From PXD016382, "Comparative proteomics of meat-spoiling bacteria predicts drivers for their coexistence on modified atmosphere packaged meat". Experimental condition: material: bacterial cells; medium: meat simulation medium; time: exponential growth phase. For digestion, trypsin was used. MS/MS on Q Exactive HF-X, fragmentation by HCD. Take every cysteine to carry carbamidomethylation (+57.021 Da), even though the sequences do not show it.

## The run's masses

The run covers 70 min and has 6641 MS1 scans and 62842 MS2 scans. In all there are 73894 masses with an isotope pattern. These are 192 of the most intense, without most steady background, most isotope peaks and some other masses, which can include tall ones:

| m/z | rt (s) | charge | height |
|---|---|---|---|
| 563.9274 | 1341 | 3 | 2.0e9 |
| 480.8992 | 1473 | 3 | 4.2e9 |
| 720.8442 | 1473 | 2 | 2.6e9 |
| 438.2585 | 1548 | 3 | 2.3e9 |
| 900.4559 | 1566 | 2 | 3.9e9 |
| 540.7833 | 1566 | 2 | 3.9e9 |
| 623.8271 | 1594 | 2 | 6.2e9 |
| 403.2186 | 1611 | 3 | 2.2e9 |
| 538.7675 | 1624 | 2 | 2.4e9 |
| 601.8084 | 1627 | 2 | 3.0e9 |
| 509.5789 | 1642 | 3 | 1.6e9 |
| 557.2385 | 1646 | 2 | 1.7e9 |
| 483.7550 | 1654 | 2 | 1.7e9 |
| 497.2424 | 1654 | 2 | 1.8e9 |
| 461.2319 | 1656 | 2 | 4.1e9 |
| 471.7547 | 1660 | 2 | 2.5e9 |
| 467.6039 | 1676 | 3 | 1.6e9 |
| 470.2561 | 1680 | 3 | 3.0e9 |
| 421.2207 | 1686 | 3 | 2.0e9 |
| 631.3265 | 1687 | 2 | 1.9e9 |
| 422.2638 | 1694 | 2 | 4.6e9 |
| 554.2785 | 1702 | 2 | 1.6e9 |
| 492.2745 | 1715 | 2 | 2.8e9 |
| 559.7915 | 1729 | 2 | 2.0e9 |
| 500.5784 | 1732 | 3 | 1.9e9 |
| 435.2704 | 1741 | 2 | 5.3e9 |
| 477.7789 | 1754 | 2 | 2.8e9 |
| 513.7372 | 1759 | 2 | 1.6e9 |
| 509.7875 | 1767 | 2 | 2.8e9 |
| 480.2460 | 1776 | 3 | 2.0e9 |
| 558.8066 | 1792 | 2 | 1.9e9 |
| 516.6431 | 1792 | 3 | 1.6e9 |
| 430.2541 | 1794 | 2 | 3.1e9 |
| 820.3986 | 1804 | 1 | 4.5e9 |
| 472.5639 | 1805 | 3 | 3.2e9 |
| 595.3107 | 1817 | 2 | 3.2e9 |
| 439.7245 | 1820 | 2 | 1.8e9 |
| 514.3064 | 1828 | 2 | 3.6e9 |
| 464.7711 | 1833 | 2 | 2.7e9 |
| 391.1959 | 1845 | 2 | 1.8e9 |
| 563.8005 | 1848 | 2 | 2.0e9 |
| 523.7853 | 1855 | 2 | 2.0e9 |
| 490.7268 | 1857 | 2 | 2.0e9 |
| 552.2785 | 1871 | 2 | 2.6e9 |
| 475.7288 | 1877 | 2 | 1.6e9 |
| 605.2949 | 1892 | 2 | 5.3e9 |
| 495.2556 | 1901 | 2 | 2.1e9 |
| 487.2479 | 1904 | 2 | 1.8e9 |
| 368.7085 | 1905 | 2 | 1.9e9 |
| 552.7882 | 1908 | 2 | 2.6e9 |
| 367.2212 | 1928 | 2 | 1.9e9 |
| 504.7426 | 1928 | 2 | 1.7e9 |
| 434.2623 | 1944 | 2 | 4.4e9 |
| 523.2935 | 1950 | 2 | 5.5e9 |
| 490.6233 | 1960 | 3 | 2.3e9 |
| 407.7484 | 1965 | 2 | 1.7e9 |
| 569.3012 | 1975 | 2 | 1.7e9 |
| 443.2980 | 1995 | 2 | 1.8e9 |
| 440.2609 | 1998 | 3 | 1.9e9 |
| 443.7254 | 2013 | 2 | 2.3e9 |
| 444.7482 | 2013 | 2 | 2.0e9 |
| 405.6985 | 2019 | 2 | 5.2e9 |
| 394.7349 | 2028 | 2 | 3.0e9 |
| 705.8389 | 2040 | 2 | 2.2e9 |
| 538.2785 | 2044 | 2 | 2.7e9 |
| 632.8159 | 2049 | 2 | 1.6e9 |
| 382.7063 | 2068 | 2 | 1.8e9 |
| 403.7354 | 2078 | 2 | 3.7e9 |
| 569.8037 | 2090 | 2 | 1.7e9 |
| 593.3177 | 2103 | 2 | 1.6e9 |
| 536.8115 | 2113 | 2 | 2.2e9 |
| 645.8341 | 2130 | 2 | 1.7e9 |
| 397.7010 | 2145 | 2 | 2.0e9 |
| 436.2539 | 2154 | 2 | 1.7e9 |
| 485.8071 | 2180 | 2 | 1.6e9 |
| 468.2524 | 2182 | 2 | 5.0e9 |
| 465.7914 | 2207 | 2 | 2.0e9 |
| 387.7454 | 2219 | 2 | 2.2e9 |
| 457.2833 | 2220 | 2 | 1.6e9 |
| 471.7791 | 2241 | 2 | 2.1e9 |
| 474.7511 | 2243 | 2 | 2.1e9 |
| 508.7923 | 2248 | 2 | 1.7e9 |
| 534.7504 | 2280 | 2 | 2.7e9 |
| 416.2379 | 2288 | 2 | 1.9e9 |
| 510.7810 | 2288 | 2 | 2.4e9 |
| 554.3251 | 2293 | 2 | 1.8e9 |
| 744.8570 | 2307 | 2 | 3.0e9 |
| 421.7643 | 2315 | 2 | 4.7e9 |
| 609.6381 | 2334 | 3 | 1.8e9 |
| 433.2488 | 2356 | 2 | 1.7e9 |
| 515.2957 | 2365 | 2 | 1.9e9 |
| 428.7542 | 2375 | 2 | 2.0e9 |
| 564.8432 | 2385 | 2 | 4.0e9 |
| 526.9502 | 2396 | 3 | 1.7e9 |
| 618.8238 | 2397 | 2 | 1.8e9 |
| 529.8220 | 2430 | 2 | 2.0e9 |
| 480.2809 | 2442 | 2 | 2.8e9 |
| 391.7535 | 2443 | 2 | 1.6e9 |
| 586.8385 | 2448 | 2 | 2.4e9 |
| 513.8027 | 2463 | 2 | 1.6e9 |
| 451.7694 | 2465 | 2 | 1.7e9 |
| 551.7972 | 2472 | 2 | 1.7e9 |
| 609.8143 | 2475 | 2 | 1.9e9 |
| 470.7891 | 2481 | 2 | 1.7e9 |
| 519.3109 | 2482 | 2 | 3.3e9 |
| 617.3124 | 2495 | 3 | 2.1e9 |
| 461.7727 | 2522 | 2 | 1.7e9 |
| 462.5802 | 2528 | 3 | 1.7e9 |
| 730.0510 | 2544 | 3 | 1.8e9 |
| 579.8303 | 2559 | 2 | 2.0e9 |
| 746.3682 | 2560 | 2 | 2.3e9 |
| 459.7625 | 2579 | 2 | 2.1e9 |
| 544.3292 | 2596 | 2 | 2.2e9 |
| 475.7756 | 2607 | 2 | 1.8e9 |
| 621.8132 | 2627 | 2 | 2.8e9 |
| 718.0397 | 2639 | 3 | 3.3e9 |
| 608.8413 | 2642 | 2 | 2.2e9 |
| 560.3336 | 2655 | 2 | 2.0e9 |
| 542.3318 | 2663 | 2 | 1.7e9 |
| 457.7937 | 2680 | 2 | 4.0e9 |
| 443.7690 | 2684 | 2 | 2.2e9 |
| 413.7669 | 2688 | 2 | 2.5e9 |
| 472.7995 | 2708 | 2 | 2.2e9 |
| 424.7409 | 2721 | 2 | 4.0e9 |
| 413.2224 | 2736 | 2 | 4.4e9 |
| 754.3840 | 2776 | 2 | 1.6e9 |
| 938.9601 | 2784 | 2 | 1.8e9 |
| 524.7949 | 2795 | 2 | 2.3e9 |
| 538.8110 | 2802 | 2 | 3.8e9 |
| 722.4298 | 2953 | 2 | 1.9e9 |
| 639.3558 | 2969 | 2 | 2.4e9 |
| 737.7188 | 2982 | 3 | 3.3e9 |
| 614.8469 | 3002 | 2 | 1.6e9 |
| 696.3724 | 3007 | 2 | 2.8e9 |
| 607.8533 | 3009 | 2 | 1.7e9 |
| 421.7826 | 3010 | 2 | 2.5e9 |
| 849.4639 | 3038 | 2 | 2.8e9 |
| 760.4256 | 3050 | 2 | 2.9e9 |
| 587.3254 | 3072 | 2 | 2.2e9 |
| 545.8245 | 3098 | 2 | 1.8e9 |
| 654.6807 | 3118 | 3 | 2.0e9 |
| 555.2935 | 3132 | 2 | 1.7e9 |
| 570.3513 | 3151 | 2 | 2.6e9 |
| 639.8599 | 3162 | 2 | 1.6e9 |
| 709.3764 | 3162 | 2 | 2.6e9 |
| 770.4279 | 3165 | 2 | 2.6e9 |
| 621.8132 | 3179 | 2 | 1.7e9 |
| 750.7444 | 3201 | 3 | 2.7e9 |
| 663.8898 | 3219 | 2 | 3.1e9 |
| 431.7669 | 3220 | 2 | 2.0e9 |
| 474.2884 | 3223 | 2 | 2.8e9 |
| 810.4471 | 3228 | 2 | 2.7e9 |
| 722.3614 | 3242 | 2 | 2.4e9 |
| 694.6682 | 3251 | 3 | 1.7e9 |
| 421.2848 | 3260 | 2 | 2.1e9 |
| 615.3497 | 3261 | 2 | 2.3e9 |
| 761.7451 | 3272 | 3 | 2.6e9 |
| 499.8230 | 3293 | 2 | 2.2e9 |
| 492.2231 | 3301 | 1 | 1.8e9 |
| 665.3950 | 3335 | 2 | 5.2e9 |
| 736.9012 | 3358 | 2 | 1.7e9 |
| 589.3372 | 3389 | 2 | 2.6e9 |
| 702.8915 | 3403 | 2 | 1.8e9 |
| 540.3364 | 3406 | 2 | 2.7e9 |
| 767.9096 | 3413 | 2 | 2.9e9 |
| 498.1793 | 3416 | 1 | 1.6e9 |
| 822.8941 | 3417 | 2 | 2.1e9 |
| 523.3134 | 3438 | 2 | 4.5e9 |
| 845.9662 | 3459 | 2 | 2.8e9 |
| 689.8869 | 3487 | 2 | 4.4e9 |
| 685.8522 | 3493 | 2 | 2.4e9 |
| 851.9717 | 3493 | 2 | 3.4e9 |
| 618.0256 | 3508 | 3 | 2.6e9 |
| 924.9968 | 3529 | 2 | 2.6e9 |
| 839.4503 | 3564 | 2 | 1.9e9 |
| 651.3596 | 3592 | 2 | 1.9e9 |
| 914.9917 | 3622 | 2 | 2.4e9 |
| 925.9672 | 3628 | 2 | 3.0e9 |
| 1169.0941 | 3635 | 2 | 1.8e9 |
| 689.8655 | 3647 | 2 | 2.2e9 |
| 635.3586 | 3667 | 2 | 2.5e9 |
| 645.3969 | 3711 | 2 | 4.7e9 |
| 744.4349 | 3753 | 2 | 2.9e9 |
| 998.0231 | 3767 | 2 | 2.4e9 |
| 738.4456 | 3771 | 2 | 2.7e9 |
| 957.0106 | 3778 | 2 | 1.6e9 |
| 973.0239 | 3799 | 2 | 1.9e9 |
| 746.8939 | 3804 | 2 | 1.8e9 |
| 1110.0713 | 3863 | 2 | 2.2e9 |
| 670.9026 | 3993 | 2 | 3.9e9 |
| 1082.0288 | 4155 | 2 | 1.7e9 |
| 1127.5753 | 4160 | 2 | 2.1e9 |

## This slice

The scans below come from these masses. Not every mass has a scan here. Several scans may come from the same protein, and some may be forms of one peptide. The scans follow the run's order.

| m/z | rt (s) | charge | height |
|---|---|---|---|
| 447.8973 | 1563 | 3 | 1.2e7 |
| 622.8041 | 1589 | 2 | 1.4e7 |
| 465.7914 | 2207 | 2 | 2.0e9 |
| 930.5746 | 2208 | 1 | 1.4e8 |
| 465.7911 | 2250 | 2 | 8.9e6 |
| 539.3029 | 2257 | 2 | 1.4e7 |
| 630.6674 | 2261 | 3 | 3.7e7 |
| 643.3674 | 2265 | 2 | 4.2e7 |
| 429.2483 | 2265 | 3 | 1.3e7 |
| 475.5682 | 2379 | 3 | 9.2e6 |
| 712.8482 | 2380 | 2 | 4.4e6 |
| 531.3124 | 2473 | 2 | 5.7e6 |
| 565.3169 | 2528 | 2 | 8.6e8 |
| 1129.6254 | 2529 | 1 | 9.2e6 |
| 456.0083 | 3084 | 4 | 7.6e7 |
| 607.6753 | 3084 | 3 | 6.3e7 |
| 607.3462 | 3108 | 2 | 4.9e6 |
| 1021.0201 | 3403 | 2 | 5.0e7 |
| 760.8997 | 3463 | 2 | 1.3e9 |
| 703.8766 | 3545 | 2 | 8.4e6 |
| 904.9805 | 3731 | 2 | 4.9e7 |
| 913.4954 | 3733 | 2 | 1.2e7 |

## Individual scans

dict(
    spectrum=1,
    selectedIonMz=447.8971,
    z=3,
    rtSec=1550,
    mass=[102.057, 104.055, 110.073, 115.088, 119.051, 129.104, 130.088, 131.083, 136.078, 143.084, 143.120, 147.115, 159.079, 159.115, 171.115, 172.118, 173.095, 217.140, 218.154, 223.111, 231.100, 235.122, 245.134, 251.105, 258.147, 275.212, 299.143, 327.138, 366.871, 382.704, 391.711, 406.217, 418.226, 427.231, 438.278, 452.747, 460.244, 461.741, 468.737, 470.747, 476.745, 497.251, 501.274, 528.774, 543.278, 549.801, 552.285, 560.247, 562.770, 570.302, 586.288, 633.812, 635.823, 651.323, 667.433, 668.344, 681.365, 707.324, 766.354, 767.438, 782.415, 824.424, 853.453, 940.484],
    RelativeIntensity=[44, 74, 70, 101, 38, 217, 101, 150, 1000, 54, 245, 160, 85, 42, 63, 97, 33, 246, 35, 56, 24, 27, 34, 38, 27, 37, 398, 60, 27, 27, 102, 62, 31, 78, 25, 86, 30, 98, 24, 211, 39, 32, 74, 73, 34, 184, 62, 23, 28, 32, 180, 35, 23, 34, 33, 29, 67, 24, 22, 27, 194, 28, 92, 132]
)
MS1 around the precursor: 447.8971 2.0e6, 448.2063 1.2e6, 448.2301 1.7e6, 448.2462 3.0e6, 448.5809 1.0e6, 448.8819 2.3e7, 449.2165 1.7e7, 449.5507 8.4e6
First choice: AVDHLREN[+0.9840]GMAK
Confidence: 95%
From: Elongation factor Ts (tsf, A0AAW9JZS4)
Fragment annotation: imm(E) at 102.057; imm(M) at 104.055; imm(H) at 110.073; y1-18 at 129.104; y1-17 at 130.088; a2 at 143.120; y1 at 147.115; b2 at 171.115; y2 at 218.154; a3 at 258.147; y4 at 406.217; y8(2+) at 460.244; b8(2+) at 468.737; b9(2+) at 497.251; y9(2+) at 528.774; b10(2+) at 562.770; y10(2+) at 586.288; y11(2+) at 635.823

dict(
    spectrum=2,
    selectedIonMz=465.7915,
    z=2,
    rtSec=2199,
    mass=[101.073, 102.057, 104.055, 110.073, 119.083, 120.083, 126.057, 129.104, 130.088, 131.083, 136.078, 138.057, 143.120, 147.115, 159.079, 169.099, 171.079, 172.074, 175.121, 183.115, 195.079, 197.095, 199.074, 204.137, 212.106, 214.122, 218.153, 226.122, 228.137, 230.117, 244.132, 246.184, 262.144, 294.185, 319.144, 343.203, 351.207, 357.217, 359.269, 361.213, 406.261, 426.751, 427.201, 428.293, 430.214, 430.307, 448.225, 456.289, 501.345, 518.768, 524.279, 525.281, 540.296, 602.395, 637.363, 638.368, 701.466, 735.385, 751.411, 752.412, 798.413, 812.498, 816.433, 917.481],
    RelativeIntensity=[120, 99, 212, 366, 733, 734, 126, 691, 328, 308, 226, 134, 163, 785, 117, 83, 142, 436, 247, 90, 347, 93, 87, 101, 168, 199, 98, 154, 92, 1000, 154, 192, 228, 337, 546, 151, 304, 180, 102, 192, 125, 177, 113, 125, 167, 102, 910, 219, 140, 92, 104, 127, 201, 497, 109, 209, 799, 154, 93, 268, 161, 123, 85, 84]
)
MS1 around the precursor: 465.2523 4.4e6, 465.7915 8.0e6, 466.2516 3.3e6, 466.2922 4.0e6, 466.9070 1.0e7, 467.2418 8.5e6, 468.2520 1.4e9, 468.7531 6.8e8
First choice: TQVTAALVK
Confidence: 99%
From: Elongation factor Ts (tsf, A0AAW9JZS4)
Fragment annotation: imm(Q) at 101.073; y1-18 at 129.104; y1-17 at 130.088; y1 at 147.115; b2-18 at 212.106; internal TAA-18 at 226.122; b2 at 230.117; internal TAA at 244.132; y2 at 246.184; internal VTAA at 343.203; internal TAAL at 357.217; y3 at 359.269; y8-18(2+) at 406.261; y4 at 430.307; y5 at 501.345; y6 at 602.395; y7 at 701.466; y8-17 at 812.498

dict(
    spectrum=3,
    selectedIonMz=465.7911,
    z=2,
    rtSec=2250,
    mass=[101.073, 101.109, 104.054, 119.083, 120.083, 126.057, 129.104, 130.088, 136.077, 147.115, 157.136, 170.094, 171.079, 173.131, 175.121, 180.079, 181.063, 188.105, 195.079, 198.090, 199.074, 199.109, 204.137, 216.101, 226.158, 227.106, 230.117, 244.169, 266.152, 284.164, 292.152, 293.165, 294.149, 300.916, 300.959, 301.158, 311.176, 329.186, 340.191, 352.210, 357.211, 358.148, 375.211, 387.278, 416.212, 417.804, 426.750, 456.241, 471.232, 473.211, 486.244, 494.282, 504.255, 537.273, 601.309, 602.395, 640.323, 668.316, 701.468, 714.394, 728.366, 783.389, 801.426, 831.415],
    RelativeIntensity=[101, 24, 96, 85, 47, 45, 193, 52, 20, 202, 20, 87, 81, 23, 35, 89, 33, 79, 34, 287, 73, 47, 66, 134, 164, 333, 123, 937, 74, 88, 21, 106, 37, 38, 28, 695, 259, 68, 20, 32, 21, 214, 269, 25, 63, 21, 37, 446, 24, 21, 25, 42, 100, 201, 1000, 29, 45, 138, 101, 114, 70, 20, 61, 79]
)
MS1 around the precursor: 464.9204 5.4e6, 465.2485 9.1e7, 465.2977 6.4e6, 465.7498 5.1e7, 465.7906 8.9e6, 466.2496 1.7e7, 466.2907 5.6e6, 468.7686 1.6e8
The same precursor as scan 2. Shared peaks include scan 2's b2, y1, y6 and y7.
First choice: TQVTAALVK
Confidence: 90%
From: Elongation factor Ts (tsf, A0AAW9JZS4)
Fragment annotation: imm(Q) at 101.073; imm(K) at 101.109; y1-18 at 129.104; y1-17 at 130.088; y1 at 147.115; b2 at 230.117; b3-18 at 311.176; b3 at 329.186; y6 at 602.395; y7 at 701.468
Probably co-isolated: QSIPEMPK (2+), giving b2 at 216.101; y2 at 244.169; y3 at 375.211; y4 at 504.255; y5 at 601.309; y6 at 714.394; y7 at 801.426

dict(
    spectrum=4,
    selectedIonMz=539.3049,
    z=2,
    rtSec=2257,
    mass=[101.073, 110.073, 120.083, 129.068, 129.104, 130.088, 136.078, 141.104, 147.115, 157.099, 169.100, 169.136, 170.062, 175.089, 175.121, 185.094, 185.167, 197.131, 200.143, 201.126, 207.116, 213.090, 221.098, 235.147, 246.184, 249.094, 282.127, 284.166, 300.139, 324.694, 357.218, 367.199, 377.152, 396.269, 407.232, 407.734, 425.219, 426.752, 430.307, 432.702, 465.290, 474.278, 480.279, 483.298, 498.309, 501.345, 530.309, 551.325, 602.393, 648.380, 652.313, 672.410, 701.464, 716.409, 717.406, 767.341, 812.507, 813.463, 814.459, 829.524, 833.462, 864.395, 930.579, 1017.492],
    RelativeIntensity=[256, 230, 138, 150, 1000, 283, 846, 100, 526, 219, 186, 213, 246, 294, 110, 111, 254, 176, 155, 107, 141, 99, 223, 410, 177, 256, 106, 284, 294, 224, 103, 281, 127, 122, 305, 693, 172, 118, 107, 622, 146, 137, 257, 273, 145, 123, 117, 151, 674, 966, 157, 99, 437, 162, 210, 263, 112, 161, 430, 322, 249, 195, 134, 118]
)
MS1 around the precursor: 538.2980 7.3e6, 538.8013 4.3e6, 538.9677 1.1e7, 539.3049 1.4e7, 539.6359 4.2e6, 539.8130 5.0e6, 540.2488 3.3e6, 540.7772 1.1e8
Against scan 2, this peptide measures about 147.03 Da heavier. Shared peaks include scan 2's y1, y2, y4, y5, y6 and y7. Moved by the same mass: scan 2's b2 to 377.152 (b3 here).
First choice: M[+15.9949]TQVTAALVK
Confidence: 90%
From: Elongation factor Ts (tsf, A0AAW9JZS4)
Fragment annotation: imm(Q) at 101.073; y1-18 at 129.104; y1-17 at 130.088; y1 at 147.115; b2-64 at 185.094; a2 at 221.098; y2 at 246.184; b2 at 249.094; internal TAAL at 357.218; b3 at 377.152; y4 at 430.307; y5 at 501.345; prec-18(2+) at 530.309; y6 at 602.393; y7 at 701.464; y8 at 829.524; y9 at 930.579

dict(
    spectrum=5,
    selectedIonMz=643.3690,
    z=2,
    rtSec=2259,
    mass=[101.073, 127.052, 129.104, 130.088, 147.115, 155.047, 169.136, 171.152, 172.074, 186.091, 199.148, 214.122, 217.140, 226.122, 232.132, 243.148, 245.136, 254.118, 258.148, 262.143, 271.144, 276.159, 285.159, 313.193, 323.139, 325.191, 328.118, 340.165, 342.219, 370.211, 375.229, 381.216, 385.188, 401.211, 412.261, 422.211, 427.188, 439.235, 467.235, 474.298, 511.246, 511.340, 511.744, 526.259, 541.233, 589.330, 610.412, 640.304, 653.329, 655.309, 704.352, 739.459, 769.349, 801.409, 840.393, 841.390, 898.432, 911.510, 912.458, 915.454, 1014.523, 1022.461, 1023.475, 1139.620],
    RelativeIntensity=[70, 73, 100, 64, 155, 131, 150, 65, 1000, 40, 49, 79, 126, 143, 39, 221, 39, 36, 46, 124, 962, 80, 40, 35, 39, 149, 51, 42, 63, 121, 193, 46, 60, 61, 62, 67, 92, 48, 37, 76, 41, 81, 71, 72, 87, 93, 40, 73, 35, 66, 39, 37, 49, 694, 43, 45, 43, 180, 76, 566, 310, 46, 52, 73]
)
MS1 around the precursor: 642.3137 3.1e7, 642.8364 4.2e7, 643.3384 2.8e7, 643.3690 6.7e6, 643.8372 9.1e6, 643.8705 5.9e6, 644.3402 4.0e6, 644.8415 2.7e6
First choice: RALVAVEGDIDK
Confidence: 90%
From: Elongation factor Ts (tsf, A0AAW9JZS4)
Fragment annotation: y1-18 at 129.104; y1-17 at 130.088; y1 at 147.115; y2 at 262.143; y3 at 375.229; b5 at 511.340; b6 at 610.412; b7 at 739.459; b9 at 911.510; b11 at 1139.620
Probably co-isolated: GNVVNPDDVVEK (2+), giving b2 at 172.074; b3 at 271.144; y2 at 276.159; b4 at 370.211; y4 at 474.298; y5 at 589.330; y6 at 704.352; y7 at 801.409; y8 at 915.454; y9 at 1014.523

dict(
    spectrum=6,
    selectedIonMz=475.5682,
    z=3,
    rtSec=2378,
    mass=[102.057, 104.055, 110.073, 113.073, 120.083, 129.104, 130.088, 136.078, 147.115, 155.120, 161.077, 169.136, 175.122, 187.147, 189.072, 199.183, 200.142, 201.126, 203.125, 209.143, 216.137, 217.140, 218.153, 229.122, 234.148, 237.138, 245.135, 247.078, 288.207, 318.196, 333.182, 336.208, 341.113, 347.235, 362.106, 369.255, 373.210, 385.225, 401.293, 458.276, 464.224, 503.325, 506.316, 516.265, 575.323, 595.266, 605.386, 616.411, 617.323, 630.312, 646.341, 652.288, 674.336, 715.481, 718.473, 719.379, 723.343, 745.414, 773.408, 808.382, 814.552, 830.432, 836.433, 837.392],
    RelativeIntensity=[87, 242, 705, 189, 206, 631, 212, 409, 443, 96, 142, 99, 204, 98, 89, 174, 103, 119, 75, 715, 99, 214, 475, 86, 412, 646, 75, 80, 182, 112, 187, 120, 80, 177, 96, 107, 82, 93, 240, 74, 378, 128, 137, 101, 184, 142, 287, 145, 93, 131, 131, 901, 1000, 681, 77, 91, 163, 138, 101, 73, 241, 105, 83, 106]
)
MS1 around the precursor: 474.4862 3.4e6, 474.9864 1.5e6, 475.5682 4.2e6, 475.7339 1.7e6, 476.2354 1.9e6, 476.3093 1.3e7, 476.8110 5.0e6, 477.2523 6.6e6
First choice: LRDMTGVGMMDAK
Confidence: 99%
From: Elongation factor Ts (tsf, A0AAW9JZS4)
Fragment annotation: imm(M) at 104.055; y1-18 at 129.104; y1-17 at 130.088; y1 at 147.115; y2-18 at 200.142; y2-17 at 201.126; y2 at 218.153; y3 at 333.182; b3 at 385.225; y4 at 464.224; b4 at 516.265; y5 at 595.266; a6 at 646.341; y6 at 652.288; b6 at 674.336; a7 at 745.414; b7 at 773.408; y8 at 808.382; b8 at 830.432
Probably co-isolated: HVVLGVLSK (2+), giving y2 at 234.148; b2 at 237.138; b3 at 336.208; y3 at 347.235; y5 at 503.325; b5 at 506.316; b6 at 605.386; y6 at 616.411; y7 at 715.481; b7 at 718.473; y8 at 814.552

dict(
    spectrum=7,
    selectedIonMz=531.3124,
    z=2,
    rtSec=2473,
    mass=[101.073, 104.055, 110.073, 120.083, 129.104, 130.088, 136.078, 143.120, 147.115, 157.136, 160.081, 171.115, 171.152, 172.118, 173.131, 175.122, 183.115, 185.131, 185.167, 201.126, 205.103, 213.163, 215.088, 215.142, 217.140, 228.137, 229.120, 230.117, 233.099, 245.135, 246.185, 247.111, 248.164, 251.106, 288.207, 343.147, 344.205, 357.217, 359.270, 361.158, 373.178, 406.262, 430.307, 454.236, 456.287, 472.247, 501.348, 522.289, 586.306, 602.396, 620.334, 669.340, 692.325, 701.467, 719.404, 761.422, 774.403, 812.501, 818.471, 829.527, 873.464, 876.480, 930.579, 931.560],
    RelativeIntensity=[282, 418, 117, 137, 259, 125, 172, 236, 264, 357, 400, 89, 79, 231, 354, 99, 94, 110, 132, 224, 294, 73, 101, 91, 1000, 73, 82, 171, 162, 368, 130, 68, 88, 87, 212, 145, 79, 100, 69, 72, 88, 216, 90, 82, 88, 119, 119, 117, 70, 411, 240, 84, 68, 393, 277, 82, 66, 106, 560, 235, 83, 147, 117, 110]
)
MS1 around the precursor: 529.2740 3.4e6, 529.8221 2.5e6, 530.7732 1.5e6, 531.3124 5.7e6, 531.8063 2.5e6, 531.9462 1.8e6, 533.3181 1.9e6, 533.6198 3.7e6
Relative to scan 4, the neutral mass is about 15.98 Da lighter. Shared peaks include scan 4's y1, y2, y4, y5, y6, y7, y8 and y9. Shifted by that mass: scan 4's b3 to 361.158.
First choice: MTQVTAALVK
Confidence: 99%
From: Elongation factor Ts (tsf, A0AAW9JZS4)
Fragment annotation: imm(Q) at 101.073; imm(M) at 104.055; y1-18 at 129.104; y1-17 at 130.088; y1 at 147.115; a2 at 205.103; b2-18 at 215.088; b2 at 233.099; y2 at 246.185; b3-18 at 343.147; internal TAAL at 357.217; y3 at 359.270; b3 at 361.158; y8-18(2+) at 406.262; y4 at 430.307; y5 at 501.348; y6 at 602.396; y7 at 701.467; y8-17 at 812.501; y8 at 829.527; y9 at 930.579

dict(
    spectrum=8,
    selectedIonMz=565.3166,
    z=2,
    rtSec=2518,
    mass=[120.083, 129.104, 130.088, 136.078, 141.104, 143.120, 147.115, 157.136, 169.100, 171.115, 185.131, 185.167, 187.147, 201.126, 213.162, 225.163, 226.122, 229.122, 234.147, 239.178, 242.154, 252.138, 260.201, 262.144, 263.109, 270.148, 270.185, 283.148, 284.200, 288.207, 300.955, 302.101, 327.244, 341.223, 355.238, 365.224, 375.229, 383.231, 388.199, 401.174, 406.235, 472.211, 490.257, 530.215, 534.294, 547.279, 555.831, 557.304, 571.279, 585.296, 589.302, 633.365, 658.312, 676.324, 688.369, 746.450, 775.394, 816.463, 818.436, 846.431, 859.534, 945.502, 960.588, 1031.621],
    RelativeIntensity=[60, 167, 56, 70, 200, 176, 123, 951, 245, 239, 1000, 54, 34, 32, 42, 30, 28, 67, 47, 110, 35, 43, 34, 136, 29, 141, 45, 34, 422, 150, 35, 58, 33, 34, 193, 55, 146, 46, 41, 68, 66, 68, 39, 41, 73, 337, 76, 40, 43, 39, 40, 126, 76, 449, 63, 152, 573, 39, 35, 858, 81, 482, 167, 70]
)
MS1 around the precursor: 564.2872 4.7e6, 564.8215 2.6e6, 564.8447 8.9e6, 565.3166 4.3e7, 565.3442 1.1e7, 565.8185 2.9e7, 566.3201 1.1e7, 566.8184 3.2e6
Against scan 5, the neutral mass is about 156.10 Da lighter. The peaks in common include that scan's y1, y2 and y3. Moved by the same mass: scan 5's b5 to 355.238 (b4 here).
First choice: ALVAVEGDIDK
Confidence: 99%
From: Elongation factor Ts (tsf, A0AAW9JZS4)
Fragment annotation: y1-18 at 129.104; y1-17 at 130.088; internal VA-28 at 143.120; y1 at 147.115; a2 at 157.136; internal VA at 171.115; b2 at 185.131; internal LV-28 at 185.167; internal VE-28 at 201.126; internal LV at 213.162; internal VE at 229.122; y2 at 262.144; internal VAV at 270.185; b3 at 284.200; internal EGD at 302.101; a4 at 327.244; b4 at 355.238; y3 at 375.229; y7(2+) at 388.199; internal VEGD at 401.174; y4 at 490.257; y5 at 547.279; y6-18 at 658.312; y6 at 676.324; y7 at 775.394; y8 at 846.431; y9 at 945.502

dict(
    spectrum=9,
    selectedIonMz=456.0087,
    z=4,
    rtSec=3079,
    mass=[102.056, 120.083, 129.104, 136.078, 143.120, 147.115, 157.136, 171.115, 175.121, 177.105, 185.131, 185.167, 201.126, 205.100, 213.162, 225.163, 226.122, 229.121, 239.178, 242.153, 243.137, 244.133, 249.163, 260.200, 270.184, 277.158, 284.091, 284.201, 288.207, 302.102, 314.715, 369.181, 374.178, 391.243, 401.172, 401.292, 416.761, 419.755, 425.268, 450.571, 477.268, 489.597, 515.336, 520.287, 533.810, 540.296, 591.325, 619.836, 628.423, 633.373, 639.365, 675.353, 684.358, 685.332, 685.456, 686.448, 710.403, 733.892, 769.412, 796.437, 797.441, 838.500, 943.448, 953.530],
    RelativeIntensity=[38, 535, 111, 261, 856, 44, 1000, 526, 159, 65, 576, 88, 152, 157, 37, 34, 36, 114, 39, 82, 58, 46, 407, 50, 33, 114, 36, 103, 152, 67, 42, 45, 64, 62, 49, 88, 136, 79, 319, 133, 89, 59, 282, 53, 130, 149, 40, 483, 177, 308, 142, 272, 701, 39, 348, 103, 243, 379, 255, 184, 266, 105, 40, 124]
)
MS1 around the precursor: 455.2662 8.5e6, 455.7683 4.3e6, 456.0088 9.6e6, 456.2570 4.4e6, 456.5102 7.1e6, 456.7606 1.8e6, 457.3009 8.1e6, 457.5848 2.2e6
Compared with scan 8, this peptide measures about 691.39 Da heavier. The peaks in common include scan 8's b2 and b3. Moved by the same mass, divided by the ion's charge: scan 8's y1 to 838.500 (y7 here), y2 to 953.530 (y8 here), y7(2+) to 733.892 (y13(2+) here).
First choice: ALVAVEGDIDKAVDHLR
Confidence: 99%
From: Elongation factor Ts (tsf, A0AAW9JZS4)
Fragment annotation: imm(E) at 102.056; internal VA-28 at 143.120; a2 at 157.136; internal VA at 171.115; y1 at 175.121; b2 at 185.131; internal LV-28 at 185.167; internal VE-28 at 201.126; internal LV at 213.162; internal VE at 229.121; internal DK at 244.133; internal VAV at 270.184; internal EGD-18 at 284.091; b3 at 284.201; y2 at 288.207; internal EGD at 302.102; internal VEGD at 401.172; y7(2+) at 419.755; y3 at 425.268; y8(2+) at 477.268; y13(3+) at 489.597; y9(2+) at 533.810; y4 at 540.296; y10(2+) at 591.325; y11(2+) at 619.836; y5 at 639.365; y12-18(2+) at 675.353; y12(2+) at 684.358; y6 at 710.403; y13(2+) at 733.892; y14(2+) at 769.412; y7 at 838.500; y8 at 953.530
Probably co-isolated: IYLEMLK (2+), giving y1 at 147.115; y2 at 260.200; b2 at 277.158; y3 at 391.243; y4 at 520.287; y5 at 633.373; y6 at 796.437

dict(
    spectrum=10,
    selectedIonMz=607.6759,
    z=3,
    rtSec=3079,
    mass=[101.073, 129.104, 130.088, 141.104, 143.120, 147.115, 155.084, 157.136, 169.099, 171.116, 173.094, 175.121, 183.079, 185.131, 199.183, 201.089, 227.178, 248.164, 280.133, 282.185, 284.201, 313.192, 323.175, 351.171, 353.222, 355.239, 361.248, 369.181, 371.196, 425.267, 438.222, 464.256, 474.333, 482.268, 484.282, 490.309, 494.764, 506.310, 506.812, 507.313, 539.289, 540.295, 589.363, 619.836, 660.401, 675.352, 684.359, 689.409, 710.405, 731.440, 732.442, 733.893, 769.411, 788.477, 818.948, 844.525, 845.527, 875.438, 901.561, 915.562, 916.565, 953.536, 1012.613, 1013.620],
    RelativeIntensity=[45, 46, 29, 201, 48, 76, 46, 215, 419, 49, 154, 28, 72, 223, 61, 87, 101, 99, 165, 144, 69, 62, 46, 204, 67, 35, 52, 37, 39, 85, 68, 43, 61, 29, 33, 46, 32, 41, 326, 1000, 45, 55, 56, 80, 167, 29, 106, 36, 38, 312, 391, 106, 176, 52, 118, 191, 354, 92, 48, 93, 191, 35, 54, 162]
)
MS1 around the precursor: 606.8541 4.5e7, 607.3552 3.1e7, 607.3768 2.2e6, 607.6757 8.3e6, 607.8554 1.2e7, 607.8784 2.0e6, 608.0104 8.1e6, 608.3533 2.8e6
The same neutral mass as scan 9, at another charge and at about the same time. The peaks in common include that scan's y3, y4, y6, y8, y11(2+), y12(2+), y13(2+) and y14(2+).
First choice: ALVAVEGDIDKAVDHLR
Confidence: 99%
From: Elongation factor Ts (tsf, A0AAW9JZS4)
Fragment annotation: a2 at 157.136; y1 at 175.121; b2 at 185.131; b3 at 284.201; b4 at 355.239; y3 at 425.267; y4 at 540.295; y11(2+) at 619.836; y12-18(2+) at 675.352; y12(2+) at 684.359; y6 at 710.405; y13(2+) at 733.893; y14(2+) at 769.411; y15(2+) at 818.948; y8 at 953.536
Probably co-isolated: EAPALAADILTK (2+), giving y1 at 147.115; b2 at 201.089; y2 at 248.164; y3 at 361.248; b4 at 369.181; y4 at 474.333; b5 at 482.268; y5 at 589.363; y6 at 660.401; y7 at 731.440; y8 at 844.525; y9 at 915.562; y10 at 1012.613

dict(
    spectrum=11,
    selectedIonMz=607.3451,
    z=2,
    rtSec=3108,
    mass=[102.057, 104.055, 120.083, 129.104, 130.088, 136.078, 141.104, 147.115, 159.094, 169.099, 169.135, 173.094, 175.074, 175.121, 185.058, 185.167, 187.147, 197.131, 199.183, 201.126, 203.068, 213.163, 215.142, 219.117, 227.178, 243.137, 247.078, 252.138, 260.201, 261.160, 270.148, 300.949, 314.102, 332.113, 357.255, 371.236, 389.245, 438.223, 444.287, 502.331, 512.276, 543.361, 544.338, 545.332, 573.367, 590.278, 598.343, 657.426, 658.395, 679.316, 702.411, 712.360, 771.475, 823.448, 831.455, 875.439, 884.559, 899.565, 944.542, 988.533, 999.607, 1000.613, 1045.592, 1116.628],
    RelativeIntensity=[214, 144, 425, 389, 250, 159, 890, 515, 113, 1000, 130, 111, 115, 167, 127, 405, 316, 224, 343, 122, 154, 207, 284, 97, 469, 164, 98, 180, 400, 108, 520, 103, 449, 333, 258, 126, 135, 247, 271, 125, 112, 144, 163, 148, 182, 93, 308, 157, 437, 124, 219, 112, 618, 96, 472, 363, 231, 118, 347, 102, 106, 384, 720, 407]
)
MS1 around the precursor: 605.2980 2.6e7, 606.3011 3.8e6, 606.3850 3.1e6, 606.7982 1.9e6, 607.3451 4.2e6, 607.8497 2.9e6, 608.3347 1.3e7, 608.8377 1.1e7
First choice: PATLEEALEIK
Confidence: 99%
From: Elongation factor Ts (tsf, A0AAW9JZS4)
Fragment annotation: imm(E) at 102.057; y1-18 at 129.104; y1-17 at 130.088; a2 at 141.104; y1 at 147.115; b2 at 169.099; internal AT at 173.094; internal TL-28 at 187.147; internal TL-18 at 197.131; internal TL at 215.142; internal LE at 243.137; b3-18 at 252.138; y2 at 260.201; b3 at 270.148; y3-18 at 371.236; y3 at 389.245; y4 at 502.331; b5 at 512.276; y5 at 573.367; prec-18(2+) at 598.343; y6 at 702.411; b7 at 712.360; y7 at 831.455; y8 at 944.542; y9 at 1045.592; y10 at 1116.628

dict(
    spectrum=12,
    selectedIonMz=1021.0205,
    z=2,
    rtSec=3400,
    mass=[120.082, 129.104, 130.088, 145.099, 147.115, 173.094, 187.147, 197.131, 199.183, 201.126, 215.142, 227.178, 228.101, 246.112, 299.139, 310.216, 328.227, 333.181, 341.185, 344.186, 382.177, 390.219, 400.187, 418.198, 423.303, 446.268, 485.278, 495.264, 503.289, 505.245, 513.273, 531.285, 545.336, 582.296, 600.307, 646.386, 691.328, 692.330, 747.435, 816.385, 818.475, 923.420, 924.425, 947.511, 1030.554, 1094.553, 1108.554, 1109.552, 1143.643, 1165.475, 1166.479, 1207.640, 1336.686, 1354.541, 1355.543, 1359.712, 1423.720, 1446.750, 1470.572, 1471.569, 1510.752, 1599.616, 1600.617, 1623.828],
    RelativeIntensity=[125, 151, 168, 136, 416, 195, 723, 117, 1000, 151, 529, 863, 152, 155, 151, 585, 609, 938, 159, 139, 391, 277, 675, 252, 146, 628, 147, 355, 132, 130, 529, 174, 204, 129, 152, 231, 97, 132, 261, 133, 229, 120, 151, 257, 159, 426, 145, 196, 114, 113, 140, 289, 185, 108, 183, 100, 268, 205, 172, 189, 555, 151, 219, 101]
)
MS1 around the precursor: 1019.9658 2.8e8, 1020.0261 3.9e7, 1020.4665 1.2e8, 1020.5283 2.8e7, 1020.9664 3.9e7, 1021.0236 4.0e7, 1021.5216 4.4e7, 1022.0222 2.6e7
First choice: TASGTISSEIM[+15.9949]EATTVIGEK
Confidence: 99%
From: Elongation factor Ts (tsf, A0AAW9JZS4)
Fragment annotation: y1-18 at 129.104; y1-17 at 130.088; a2 at 145.099; y1 at 147.115; b2 at 173.094; internal TI-28 at 187.147; internal TI-18 at 197.131; internal IS at 201.126; internal TI at 215.142; internal SGT-18 at 228.101; internal SGT at 246.112; b4-18 at 299.139; y3 at 333.181; b5-18 at 400.187; b5 at 418.198; y4 at 446.268; a6 at 503.289; b6-18 at 513.273; b6 at 531.285; y5 at 545.336; b7-18 at 600.307; y6 at 646.386; y7 at 747.435; b9-18 at 816.385; y8 at 818.475; y9 at 947.511; y10-64 at 1030.554; y10 at 1094.553; y11-64 at 1143.643; y11 at 1207.640; y12 at 1336.686; y13-64 at 1359.712; y13 at 1423.720; y14-64 at 1446.750; y14 at 1510.752; y15 at 1623.828

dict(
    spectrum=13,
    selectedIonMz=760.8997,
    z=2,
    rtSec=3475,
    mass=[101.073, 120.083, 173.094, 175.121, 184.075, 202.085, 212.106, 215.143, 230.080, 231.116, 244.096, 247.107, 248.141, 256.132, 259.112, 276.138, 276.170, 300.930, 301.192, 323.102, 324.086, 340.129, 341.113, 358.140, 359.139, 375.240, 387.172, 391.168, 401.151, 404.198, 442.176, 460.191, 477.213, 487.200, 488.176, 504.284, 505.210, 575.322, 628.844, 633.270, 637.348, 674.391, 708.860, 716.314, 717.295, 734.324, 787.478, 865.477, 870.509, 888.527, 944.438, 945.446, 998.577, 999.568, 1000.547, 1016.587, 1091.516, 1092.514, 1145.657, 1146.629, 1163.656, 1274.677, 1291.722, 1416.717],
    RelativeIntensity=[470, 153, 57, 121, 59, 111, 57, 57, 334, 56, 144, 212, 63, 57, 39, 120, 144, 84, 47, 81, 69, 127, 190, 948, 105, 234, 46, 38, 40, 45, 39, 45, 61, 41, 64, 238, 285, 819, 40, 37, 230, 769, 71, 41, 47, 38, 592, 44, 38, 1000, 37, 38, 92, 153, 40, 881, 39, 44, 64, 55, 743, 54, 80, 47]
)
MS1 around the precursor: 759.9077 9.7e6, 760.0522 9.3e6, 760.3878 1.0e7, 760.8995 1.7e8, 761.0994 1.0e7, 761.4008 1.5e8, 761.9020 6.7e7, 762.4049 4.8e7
First choice: NDQFQTLVAEVTR
Confidence: 99%
From: Elongation factor Ts (tsf, A0AAW9JZS4)
Fragment annotation: imm(Q) at 101.073; imm(F) at 120.083; y1 at 175.121; a2 at 202.085; internal TL at 215.143; b2 at 230.080; internal DQ at 244.096; internal QF-28 at 248.141; internal QF at 276.138; y2 at 276.170; b3-18 at 340.129; b3-17 at 341.113; b3 at 358.140; y3 at 375.240; internal DQF at 391.168; internal QFQ at 404.198; a4 at 477.213; b4-18 at 487.200; y4 at 504.284; b4 at 505.210; y5 at 575.322; b5 at 633.270; y6 at 674.391; b6-18 at 716.314; b6-17 at 717.295; b6 at 734.324; y7 at 787.478; y8-18 at 870.509; y8 at 888.527; y9-18 at 998.577; y9-17 at 999.568; y9 at 1016.587; y10-17 at 1146.629; y10 at 1163.656; y11 at 1291.722

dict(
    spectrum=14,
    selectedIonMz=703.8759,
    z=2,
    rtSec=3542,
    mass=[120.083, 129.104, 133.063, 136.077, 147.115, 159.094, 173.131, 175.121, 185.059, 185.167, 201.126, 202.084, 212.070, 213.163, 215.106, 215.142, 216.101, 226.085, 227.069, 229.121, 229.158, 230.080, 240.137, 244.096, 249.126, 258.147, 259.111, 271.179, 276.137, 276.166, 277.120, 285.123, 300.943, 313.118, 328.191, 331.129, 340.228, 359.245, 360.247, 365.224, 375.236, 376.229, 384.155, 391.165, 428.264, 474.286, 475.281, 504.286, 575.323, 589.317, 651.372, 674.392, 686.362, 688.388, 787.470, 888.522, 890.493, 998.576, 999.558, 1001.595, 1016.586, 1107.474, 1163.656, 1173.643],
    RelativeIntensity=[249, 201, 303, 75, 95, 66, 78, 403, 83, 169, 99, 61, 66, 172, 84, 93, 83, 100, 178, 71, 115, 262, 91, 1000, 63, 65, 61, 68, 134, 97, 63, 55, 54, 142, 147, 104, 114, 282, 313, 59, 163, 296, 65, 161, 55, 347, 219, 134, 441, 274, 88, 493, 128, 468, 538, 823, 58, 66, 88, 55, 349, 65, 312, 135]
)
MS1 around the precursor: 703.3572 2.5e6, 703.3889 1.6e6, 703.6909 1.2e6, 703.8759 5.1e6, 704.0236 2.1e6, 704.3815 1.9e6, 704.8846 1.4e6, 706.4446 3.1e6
Relative to scan 13, the neutral mass is about 114.05 Da lighter. Recurring here: that scan's y3, y4, y5, y6, y7, y8, y9 and y10. Moved by the same mass: scan 13's b3 to 244.096 (b2 here), b4 to 391.165 (b3 here).
First choice: DQFQTLVAEVTR
Confidence: 99%
From: Elongation factor Ts (tsf, A0AAW9JZS4)
Fragment annotation: imm(F) at 120.083; internal VT-28 at 173.131; y1 at 175.121; internal LV-28 at 185.167; internal VT at 201.126; internal LV at 213.163; internal TL at 215.142; a2 at 216.101; b2-18 at 226.085; b2-17 at 227.069; internal EV at 229.121; b2 at 244.096; internal QF at 276.137; y3 at 375.236; b3 at 391.165; y4 at 504.286; y5 at 575.323; y6 at 674.392; y7 at 787.470; y8 at 888.522; y9-18 at 998.576; y9-17 at 999.558; y9 at 1016.586; y10 at 1163.656

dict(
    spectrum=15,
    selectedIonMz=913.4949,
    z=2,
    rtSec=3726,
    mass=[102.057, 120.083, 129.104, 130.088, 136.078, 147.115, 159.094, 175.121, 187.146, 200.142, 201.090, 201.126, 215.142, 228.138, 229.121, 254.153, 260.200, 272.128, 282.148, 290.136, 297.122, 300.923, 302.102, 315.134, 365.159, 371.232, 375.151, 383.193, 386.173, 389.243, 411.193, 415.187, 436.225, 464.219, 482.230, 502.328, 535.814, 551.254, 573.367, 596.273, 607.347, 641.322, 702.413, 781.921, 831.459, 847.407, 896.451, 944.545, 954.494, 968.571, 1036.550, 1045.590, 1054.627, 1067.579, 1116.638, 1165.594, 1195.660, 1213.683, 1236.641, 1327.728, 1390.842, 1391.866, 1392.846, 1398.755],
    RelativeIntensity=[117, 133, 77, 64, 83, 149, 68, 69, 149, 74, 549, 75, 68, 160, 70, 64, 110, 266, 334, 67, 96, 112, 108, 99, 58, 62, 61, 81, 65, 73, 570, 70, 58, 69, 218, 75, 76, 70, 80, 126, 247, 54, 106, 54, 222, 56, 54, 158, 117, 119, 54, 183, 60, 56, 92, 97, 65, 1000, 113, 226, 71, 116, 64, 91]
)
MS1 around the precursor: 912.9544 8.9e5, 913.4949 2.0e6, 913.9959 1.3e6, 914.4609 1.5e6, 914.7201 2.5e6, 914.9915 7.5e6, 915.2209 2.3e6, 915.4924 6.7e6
Relative to scan 11, this peptide measures about 612.30 Da heavier. Recurring here: scan 11's y3, y4, y5, y6, y7, y8, y9 and y10.
First choice: QVAEANPATLEEALEIK
Confidence: 99%
From: Elongation factor Ts (tsf, A0AAW9JZS4)
Fragment annotation: imm(E) at 102.057; y1-18 at 129.104; y1-17 at 130.088; y1 at 147.115; internal TL-28 at 187.146; a2 at 200.142; internal AE at 201.090; internal TL at 215.142; b2 at 228.138; y2 at 260.200; internal AEA at 272.128; b3-17 at 282.148; internal EAN-18 at 297.122; internal EAN at 315.134; y3-18 at 371.232; internal AEAN at 386.173; y3 at 389.243; b4-17 at 411.193; b5-17 at 482.230; y4 at 502.328; y5 at 573.367; b6-17 at 596.273; y11(2+) at 607.347; internal PATLEE at 641.322; y6 at 702.413; y7 at 831.459; y8 at 944.545; y9 at 1045.590; y10 at 1116.638; y11-18 at 1195.660; y11 at 1213.683; y12 at 1327.728; y13 at 1398.755

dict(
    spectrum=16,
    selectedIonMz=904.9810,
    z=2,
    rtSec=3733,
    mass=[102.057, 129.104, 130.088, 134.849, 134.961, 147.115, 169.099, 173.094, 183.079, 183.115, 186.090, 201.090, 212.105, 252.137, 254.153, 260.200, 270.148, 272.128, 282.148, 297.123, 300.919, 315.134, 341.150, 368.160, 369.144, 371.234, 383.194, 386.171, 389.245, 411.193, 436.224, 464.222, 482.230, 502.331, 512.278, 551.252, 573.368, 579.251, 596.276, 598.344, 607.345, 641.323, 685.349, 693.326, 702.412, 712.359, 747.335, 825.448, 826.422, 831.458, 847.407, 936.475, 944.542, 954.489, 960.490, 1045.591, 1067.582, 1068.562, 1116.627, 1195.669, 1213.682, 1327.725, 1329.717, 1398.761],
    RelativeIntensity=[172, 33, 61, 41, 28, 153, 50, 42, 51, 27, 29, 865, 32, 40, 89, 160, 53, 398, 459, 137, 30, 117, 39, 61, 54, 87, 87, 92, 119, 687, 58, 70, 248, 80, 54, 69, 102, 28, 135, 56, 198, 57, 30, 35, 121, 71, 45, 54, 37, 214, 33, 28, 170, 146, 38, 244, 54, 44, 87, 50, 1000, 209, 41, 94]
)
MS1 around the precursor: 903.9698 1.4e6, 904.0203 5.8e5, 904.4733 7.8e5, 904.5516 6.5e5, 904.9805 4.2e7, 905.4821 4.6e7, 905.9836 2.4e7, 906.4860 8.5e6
Compared with scan 15, the neutral mass is about 17.03 Da lighter. The peaks in common include scan 15's y7, y8, y9, y10, y11, y11(2+), y12 and y13.
First choice: [-17.0265]-QVAEANPATLEEALEIK
Confidence: 99%
From: Elongation factor Ts (tsf, A0AAW9JZS4)
Fragment annotation: imm(E) at 102.057; y1-18 at 129.104; y1-17 at 130.088; y1 at 147.115; internal PA at 169.099; internal AT at 173.094; internal AE-18 at 183.079; a2 at 183.115; internal AN at 186.090; internal AE at 201.090; internal NP at 212.105; internal PAT-18 at 252.137; a3 at 254.153; y2 at 260.200; internal PAT at 270.148; internal AEA at 272.128; b3 at 282.148; internal EAN-18 at 297.123; internal EAN at 315.134; y3-18 at 371.234; a4 at 383.194; internal AEAN at 386.171; y3 at 389.245; b4 at 411.193; b5-18 at 464.222; b5 at 482.230; y4 at 502.331; internal PATLE at 512.278; y5 at 573.368; b6-17 at 579.251; b6 at 596.276; y11-18(2+) at 598.344; y11(2+) at 607.345; internal PATLEE at 641.323; b7 at 693.326; y6 at 702.412; b8-17 at 747.335; y7 at 831.458; b9-18 at 847.407; y8 at 944.542; b10-18 at 960.490; y9 at 1045.591; y10 at 1116.627; y11-18 at 1195.669; y11 at 1213.682; y12 at 1327.725; y13 at 1398.761

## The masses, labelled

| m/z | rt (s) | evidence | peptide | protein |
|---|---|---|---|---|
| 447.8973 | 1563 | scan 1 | AVDHLREN[+0.9840]GMAK | tsf |
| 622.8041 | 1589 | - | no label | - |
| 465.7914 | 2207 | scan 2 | TQVTAALVK | tsf |
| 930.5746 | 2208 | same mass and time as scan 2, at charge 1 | TQVTAALVK | tsf |
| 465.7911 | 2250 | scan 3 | TQVTAALVK | tsf |
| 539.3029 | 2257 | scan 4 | M[+15.9949]TQVTAALVK | tsf |
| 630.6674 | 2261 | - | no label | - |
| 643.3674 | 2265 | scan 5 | RALVAVEGDIDK | tsf |
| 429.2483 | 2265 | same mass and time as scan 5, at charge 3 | RALVAVEGDIDK | tsf |
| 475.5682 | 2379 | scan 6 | LRDMTGVGMMDAK | tsf |
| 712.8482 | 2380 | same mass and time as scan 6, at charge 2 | LRDMTGVGMMDAK | tsf |
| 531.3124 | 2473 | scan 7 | MTQVTAALVK | tsf |
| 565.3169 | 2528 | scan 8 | ALVAVEGDIDK | tsf |
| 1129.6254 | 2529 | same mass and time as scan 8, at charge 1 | ALVAVEGDIDK | tsf |
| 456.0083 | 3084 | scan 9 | ALVAVEGDIDKAVDHLR | tsf |
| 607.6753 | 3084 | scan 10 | ALVAVEGDIDKAVDHLR | tsf |
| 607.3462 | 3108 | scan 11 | PATLEEALEIK | tsf |
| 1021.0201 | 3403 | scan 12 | TASGTISSEIM[+15.9949]EATTVIGEK | tsf |
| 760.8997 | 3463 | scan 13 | NDQFQTLVAEVTR | tsf |
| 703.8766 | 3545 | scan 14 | DQFQTLVAEVTR | tsf |
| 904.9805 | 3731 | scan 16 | [-17.0265]-QVAEANPATLEEALEIK | tsf |
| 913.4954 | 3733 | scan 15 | QVAEANPATLEEALEIK | tsf |

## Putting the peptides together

- Scans 1, 2, 3, 4, 5, 6, 7, 8, 9, 10, 11, 12, 13, 14, 15 and 16: 12 peptides of Elongation factor Ts (tsf, A0AAW9JZS4). These scans cover residues 1-10, 12-48 and 86-135 of its 293 residues.